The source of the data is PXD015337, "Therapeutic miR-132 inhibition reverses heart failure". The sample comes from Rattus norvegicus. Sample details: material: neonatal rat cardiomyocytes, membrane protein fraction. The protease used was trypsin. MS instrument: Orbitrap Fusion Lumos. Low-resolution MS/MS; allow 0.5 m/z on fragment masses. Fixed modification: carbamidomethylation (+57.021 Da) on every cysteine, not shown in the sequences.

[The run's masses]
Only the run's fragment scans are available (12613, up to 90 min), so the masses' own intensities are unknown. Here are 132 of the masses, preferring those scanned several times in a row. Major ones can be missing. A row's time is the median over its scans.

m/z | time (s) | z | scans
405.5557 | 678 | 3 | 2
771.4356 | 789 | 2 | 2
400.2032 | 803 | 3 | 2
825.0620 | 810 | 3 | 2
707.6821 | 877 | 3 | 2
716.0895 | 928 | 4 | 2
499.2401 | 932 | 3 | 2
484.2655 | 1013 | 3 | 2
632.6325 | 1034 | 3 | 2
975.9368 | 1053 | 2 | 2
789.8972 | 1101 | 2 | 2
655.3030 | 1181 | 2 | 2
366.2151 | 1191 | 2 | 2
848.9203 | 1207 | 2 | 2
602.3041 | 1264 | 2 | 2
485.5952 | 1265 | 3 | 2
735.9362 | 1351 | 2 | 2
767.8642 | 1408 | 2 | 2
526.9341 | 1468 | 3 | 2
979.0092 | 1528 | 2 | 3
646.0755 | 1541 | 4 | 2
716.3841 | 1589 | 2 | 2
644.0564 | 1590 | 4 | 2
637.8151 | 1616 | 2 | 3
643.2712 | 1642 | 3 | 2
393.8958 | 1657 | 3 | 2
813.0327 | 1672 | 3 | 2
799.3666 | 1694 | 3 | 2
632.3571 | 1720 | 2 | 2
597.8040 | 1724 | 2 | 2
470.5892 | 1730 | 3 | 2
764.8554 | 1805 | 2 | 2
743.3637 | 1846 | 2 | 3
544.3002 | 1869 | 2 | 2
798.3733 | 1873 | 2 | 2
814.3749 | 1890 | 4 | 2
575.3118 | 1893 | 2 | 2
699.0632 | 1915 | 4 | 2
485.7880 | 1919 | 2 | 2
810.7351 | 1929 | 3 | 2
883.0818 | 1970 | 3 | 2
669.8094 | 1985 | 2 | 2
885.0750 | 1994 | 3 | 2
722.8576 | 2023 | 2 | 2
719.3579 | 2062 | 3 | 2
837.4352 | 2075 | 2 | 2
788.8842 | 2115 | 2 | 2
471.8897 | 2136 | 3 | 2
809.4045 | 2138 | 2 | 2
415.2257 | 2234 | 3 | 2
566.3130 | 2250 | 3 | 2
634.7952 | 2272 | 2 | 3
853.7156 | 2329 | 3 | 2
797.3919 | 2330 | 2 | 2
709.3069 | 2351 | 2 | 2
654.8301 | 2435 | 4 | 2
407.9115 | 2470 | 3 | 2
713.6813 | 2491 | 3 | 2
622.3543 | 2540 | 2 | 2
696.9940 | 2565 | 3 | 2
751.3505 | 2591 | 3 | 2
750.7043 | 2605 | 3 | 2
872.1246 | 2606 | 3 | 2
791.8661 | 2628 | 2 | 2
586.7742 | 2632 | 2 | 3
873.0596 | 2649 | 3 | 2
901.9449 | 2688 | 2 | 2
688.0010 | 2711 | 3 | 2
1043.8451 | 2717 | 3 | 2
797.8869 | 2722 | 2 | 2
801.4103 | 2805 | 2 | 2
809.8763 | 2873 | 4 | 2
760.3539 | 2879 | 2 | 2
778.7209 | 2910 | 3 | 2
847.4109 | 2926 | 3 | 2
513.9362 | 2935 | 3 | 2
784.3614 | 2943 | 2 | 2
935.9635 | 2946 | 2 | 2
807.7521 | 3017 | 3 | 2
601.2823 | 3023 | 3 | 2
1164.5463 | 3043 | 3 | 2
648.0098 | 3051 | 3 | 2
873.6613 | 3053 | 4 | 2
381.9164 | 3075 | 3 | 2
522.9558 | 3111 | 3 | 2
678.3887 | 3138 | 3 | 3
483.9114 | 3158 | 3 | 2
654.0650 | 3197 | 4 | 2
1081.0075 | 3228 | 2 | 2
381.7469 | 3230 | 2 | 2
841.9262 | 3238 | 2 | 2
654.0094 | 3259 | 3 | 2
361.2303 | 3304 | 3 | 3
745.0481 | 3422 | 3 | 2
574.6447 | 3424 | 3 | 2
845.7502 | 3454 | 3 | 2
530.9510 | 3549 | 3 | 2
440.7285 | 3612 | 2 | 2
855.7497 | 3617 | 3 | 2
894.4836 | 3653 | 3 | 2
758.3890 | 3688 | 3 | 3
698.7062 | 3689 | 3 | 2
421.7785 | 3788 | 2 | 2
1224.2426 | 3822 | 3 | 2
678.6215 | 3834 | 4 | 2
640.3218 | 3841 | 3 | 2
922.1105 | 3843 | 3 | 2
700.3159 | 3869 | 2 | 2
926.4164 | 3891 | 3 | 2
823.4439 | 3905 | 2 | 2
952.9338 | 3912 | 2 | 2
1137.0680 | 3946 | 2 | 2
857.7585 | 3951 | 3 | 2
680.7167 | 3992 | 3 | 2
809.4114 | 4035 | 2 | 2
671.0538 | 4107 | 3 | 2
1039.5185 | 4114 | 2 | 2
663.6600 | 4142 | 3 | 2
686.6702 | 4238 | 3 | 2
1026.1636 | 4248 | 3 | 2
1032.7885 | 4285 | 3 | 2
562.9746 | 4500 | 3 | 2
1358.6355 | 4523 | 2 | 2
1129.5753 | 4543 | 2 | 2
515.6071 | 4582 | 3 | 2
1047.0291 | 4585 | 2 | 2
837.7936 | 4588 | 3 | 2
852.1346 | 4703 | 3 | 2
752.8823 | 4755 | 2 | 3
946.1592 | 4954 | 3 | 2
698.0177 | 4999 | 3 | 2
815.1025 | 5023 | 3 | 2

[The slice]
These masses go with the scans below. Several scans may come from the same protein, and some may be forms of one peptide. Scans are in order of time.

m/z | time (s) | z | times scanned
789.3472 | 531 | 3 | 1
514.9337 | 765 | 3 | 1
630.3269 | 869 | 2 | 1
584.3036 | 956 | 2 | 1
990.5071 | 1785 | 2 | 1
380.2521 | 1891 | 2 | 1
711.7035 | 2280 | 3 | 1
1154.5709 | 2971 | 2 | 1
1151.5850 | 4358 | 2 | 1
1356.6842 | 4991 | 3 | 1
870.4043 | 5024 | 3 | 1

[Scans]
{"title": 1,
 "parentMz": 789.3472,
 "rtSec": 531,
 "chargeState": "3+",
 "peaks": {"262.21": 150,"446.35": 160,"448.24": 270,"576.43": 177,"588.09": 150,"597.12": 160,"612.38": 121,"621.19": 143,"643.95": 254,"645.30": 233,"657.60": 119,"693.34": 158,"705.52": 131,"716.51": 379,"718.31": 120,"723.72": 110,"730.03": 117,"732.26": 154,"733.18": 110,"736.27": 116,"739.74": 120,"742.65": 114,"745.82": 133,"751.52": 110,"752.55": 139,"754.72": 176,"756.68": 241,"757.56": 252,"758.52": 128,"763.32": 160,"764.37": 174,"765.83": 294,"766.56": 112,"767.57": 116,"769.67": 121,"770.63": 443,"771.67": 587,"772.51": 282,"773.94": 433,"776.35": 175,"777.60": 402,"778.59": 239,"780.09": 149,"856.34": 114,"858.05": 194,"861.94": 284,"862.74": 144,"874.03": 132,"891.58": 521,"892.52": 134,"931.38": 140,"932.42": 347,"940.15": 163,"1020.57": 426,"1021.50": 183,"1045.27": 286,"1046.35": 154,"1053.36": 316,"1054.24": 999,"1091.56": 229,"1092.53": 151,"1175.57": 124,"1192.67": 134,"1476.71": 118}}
Fragment matches:
mz,ion
262.21,y2
448.24,y4
576.43,y5
705.52,y6
891.58,y8
446.35,y8^2
1020.57,y9
1091.56,y10
1192.67,y11
597.12,y11^2
718.31,y13^2
861.94,y16^2
931.38,b8
1053.36,b19^2
773.94,y14-H2O^2
588.09,b10^2 or y11-H2O^2
892.52,y8 M+1
1021.50,y9 M+1
1092.53,y10 M+1
Possible peptides:
1) RMQNNSAENETAEGEEKGESR - near certain, 99%
Source protein: Non-muscle caldesmon (Cald1, Q62736)

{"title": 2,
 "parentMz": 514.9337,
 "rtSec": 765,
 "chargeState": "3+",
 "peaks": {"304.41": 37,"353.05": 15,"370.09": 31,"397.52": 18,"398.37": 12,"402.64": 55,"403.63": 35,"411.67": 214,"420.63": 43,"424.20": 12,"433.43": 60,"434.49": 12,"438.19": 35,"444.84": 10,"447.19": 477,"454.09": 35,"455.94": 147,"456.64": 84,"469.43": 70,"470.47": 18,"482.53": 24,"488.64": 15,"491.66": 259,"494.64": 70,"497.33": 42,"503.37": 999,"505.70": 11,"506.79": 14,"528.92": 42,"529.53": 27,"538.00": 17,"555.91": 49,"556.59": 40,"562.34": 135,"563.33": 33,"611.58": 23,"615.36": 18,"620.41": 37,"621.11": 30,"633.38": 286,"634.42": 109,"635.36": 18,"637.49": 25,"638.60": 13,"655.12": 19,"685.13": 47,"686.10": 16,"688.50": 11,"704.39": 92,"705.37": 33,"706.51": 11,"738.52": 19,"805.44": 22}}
Fragment matches:
mz,ion
304.41,y2
433.43,y3
562.34,y4
633.38,y5
704.39,y6
805.44,y7
469.43,b5
637.49,b7
455.94,b10^2
491.66,b11^2
555.91,b12^2
411.67,b9-H2O^2 or b9-NH3^2
434.49,y3 M+1
470.47,b5 M+1
563.33,y4 M+1
634.42,y5 M+1
638.60,b7 M+1
705.37,y6 M+1
Possible peptides:
1) RAVAAPATTAAEEER - near certain, 99%
Source protein: Large neutral amino acids transporter small subunit 1 (Slc7a5, Q63016)

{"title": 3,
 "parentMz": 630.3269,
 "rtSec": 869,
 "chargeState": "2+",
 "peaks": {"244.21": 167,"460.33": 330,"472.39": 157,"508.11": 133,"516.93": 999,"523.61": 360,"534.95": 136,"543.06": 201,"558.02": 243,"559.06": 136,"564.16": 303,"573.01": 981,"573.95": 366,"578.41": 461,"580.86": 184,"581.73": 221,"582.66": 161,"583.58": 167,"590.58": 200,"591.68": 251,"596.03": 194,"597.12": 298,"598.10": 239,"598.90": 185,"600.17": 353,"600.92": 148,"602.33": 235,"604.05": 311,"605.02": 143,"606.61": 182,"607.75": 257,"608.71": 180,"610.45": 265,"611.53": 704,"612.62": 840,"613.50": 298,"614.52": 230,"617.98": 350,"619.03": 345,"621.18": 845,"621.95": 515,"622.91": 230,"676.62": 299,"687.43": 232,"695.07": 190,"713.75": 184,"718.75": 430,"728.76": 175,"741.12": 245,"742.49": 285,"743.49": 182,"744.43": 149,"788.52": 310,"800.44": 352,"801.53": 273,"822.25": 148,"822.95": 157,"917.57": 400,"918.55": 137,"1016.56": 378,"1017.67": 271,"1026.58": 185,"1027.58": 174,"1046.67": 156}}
Fragment matches:
mz,ion
460.33,y4
788.52,y8
917.57,y9
1016.56,y10
244.21,b2
472.39,b4
800.44,b8
1026.58,b10
687.43,y7 or b7
621.18,prec-H2O^2
918.55,y9 M+1
1017.67,y10 M+1
Possible peptides:
1) DKVETGGLPESK - near certain, 99%
Source protein: La-related protein 7 (Larp7, Q5XI01)

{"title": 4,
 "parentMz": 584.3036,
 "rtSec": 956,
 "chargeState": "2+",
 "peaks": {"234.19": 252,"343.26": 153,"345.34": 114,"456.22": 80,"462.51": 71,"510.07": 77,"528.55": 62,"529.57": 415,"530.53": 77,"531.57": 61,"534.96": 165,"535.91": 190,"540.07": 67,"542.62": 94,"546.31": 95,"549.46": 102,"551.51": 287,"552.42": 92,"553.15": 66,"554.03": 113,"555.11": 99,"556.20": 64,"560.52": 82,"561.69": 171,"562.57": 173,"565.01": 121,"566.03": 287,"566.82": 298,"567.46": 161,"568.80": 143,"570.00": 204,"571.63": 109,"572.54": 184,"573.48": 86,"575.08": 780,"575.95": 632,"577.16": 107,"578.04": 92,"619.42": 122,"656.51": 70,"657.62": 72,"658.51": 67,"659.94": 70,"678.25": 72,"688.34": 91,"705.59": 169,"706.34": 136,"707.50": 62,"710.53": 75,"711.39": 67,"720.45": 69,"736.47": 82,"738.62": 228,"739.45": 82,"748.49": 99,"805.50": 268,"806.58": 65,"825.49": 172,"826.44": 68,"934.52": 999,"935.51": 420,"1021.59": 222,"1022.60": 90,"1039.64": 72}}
Fragment matches:
mz,ion
234.19,y2
549.46,y5
825.49,y7
343.26,b3
456.22,b4
619.42,b5
805.50,b7
934.52,b8
1021.59,b9
688.34,b6-H2O
575.08,prec-H2O^2
806.58,b7 M+1
826.44,y7 M+1
935.51,b8 M+1
1022.60,b9 M+1
Possible peptides:
1) RADLYSVESK - near certain, 99%
Source protein: Omega-amidase NIT2 (Nit2, Q497B0)

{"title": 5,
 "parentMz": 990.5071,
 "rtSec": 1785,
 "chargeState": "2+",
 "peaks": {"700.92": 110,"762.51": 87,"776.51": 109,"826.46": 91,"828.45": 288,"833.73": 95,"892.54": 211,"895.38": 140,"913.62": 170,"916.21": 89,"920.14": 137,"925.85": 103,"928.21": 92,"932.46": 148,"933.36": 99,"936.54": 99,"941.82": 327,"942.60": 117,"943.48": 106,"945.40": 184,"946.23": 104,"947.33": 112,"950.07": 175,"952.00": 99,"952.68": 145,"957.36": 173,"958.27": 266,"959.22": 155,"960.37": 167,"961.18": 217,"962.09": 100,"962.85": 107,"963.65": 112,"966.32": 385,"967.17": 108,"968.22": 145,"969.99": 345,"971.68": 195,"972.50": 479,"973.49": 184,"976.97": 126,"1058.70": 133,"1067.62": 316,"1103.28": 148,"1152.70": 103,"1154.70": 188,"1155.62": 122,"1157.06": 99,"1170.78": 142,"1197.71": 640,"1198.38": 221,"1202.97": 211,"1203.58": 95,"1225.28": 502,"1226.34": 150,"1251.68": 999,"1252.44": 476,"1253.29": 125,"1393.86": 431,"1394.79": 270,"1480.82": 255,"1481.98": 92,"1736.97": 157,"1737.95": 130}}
Fragment matches:
mz,ion
828.45,y8
1067.62,y11
1154.70,y12
1393.86,y15
1480.82,y16
776.51,y17^2
826.46,b11
913.62,b12
1152.70,b15
1736.97,b21
895.38,b12-H2O
1155.62,y12 M+1
1394.79,y15 M+1
1481.98,y16 M+1
1737.95,b21 M+1
Possible peptides:
1) AASAAGASPAASPAAPESGTIPK - very likely, 90%
Source protein: Alkyldihydroxyacetonephosphate synthase, peroxisomal (Agps, Q9EQR2)

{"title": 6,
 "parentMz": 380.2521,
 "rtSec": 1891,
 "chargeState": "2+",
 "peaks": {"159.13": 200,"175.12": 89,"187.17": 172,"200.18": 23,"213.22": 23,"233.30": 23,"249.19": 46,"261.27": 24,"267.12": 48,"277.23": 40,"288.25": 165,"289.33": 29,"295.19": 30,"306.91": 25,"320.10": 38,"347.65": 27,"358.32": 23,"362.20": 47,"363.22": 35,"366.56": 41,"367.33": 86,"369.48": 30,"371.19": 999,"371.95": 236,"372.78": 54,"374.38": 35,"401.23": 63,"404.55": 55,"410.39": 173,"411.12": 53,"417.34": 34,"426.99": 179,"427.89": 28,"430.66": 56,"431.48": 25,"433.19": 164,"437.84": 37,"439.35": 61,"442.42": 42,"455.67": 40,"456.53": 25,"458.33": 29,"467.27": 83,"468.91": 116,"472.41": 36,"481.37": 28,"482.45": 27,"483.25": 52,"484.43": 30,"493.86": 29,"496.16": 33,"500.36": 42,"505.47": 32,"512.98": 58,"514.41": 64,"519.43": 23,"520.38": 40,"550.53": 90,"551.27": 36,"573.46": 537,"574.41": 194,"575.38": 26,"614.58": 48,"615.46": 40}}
Fragment matches: no assignments
Possible peptides: unidentified

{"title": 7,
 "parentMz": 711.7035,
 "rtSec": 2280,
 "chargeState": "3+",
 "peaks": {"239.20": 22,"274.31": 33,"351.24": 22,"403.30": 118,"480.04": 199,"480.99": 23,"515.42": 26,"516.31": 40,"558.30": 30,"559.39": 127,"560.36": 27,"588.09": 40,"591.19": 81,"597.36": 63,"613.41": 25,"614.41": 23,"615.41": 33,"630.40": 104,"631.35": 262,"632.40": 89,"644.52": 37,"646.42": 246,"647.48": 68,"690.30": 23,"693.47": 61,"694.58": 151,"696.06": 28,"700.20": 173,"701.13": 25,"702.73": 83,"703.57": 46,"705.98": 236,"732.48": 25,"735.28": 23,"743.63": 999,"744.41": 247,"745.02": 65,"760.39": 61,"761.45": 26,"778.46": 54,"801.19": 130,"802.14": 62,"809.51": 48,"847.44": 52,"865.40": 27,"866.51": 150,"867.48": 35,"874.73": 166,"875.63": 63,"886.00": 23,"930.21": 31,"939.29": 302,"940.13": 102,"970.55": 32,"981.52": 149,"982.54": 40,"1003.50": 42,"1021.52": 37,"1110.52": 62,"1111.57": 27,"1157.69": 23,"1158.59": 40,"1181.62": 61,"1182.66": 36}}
Fragment matches:
mz,ion
480.04,y9^2
644.52,y12^2
743.63,y14^2
874.73,y16^2
939.29,y17^2
760.39,b14^2
597.36,y5-NH3
239.20,b2-H2O
516.31,b4-NH3
630.40,b5-H2O
631.35,b5-NH3
801.19,y15^2 or b15-H2O^2
705.98,prec-H2O^3
632.40,b5-NH3 M+1
Possible peptides:
1) QKEFDPTITDGSLSVPSRR - near certain, 99%
Source protein: Non-muscle caldesmon (Cald1, Q62736)

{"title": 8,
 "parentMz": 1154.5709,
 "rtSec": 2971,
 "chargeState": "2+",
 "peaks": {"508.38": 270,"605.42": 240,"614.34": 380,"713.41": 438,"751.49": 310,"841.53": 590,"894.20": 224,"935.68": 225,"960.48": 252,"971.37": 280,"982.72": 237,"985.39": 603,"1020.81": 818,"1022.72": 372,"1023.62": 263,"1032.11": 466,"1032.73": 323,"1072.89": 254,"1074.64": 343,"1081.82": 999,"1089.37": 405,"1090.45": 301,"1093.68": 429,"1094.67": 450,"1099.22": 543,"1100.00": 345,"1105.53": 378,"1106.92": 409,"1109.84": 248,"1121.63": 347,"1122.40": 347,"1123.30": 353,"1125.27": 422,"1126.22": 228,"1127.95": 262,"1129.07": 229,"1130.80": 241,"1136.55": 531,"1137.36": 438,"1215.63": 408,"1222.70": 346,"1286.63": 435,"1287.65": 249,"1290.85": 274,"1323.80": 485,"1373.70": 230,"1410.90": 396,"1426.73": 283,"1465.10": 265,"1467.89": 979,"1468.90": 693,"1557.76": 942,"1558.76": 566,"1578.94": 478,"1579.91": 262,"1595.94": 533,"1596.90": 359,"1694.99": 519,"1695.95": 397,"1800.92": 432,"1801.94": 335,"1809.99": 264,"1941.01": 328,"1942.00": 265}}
Fragment matches:
mz,ion
508.38,y4
751.49,y6
935.68,y8
1022.72,y9
1093.68,y10
1222.70,y11
1323.80,y12
1410.90,y13
1467.89,y14
1595.94,y15
1694.99,y16
1809.99,y17
1941.01,y18
971.37,y18^2
1020.81,y19^2
1089.37,y20^2
614.34,b5
713.41,b6
841.53,b7
985.39,b9
1215.63,b11
1286.63,b12
1373.70,b13
1557.76,b15
1800.92,b17
982.72,b18^2
1032.11,b19^2
1081.82,b20^2
605.42,y5-H2O
1426.73,b14-H2O
1023.62,y9 M+1
1287.65,b12 M+1
1468.90,y14 M+1
1558.76,b15 M+1
1596.90,y15 M+1
1695.95,y16 M+1
1801.94,b17 M+1
1942.00,y18 M+1
Possible peptides:
1) MHVMDVQGSTEASAIKDYVVK - near certain, 99%
Source protein: Protein disulfide-isomerase A4 (Pdia4, P38659)

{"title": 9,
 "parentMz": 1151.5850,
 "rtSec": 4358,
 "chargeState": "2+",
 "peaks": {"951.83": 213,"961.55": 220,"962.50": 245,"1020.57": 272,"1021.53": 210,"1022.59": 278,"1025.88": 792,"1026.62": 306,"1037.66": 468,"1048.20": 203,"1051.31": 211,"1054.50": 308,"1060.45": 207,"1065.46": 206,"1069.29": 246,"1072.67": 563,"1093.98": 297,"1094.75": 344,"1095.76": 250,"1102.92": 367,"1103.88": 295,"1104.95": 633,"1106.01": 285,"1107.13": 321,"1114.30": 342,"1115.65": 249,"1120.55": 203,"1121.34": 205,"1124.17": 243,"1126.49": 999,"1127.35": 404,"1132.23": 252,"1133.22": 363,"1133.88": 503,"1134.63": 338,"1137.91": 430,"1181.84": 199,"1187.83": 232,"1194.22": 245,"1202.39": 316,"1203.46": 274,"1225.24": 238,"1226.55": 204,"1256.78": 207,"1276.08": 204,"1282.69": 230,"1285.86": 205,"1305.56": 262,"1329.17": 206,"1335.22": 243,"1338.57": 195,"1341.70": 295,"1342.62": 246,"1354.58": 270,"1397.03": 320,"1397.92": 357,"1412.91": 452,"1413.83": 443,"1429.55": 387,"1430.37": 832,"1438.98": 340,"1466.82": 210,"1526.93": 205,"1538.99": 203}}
Fragment matches:
mz,ion
1126.49,y10
1341.70,y12
1412.91,y13
951.83,y18^2
1037.66,y20^2
961.55,b10
1438.98,b14
1127.35,y10 M+1
1342.62,y12 M+1
1413.83,y13 M+1
Possible peptides:
1) IDATSASMLASKFDVSGYPTIK - very likely, 90%
Source protein: Protein disulfide-isomerase A4 (Pdia4, P38659)

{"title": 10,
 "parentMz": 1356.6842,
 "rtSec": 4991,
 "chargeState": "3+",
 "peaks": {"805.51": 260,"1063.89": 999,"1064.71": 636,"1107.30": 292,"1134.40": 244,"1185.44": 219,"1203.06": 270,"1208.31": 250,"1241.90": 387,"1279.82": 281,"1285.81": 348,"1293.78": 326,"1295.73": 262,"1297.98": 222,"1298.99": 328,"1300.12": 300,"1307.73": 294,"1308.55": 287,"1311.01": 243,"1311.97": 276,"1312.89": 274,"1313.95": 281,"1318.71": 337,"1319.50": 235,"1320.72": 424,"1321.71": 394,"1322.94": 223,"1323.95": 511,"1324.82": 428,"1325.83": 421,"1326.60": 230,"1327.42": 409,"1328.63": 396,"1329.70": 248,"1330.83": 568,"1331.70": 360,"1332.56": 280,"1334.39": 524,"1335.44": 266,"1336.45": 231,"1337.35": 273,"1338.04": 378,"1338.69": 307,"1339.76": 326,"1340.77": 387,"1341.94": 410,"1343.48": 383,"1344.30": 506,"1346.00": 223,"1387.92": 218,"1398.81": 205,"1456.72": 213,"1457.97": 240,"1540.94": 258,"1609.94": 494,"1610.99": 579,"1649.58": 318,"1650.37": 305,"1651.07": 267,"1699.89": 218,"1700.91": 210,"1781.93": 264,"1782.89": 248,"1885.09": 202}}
Fragment matches:
mz,ion
1609.94,y14
805.51,y14^2
1781.93,y16
1107.30,y20^2
1185.44,y22^2
1241.90,y23^2
1540.94,y29^2
1699.89,b15
1456.72,b13-NH3
1297.98,y24^2 or b25-H2O^2
1610.99,y14 M+1
1700.91,b15 M+1
1782.89,y16 M+1
Possible peptides:
1) QVQEFLKDGDDVVILGVFQGVGDPGYLQYQDAANTLR - toss-up, 60%
2) something else - toss-up, 40%
Source protein: Protein disulfide-isomerase A4 (Pdia4, P38659), if the peptide is right

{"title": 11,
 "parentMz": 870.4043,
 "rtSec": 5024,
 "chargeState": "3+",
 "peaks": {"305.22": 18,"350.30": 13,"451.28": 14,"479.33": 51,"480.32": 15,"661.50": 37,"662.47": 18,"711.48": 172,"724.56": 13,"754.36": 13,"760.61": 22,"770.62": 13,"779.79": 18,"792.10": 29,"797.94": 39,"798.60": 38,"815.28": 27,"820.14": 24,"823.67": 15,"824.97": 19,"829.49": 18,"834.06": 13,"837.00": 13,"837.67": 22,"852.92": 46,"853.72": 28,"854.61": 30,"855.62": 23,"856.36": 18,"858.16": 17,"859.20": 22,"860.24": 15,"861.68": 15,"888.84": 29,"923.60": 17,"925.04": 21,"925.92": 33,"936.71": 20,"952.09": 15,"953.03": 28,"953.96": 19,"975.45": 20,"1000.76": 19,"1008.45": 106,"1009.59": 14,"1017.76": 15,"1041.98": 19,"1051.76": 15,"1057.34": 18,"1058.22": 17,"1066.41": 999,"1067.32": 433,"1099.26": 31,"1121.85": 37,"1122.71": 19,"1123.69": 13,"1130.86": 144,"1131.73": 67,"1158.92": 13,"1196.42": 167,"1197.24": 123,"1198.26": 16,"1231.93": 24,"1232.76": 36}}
Fragment matches:
mz,ion
953.03,y16^2
1066.41,y18^2
711.48,y18^3
1130.86,y19^2
1196.42,y20^2
479.33,b4
1008.45,y17-H2O^2
480.32,b4 M+1
Possible peptides:
1) FAMEPEEFDSDALQEFVMAFKK - very likely, 90%
Source protein: Protein disulfide-isomerase A4 (Pdia4, P38659)

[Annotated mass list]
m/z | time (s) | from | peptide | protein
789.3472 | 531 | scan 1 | RMQNNSAENETAEGEEKGESR | Cald1
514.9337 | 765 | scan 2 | RAVAAPATTAAEEER | Slc7a5
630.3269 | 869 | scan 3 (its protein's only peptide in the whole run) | DKVETGGLPESK | Larp7 (rests on one peptide)
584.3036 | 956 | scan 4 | RADLYSVESK | Nit2
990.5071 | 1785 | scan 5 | AASAAGASPAASPAAPESGTIPK | Agps
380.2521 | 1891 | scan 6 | unknown | -
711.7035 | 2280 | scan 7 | QKEFDPTITDGSLSVPSRR | Cald1
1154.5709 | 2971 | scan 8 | MHVMDVQGSTEASAIKDYVVK | Pdia4
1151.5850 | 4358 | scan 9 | IDATSASMLASKFDVSGYPTIK | Pdia4
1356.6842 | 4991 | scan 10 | QVQEFLKDGDDVVILGVFQGVGDPGYLQYQDAANTLR (uncertain) | Pdia4, if the peptide is right
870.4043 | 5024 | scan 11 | FAMEPEEFDSDALQEFVMAFKK | Pdia4

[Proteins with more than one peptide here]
- Scans 1 and 7: 2 peptides of Non-muscle caldesmon (Cald1, Q62736). These scans cover residues 112-150 of its 531 residues.
- Scans 8, 9 and 11: 3 peptides of Protein disulfide-isomerase A4 (Pdia4, P38659). These scans cover residues 118-139, 369-389 and 484-505 of its 643 residues. Scan 10 may belong here too.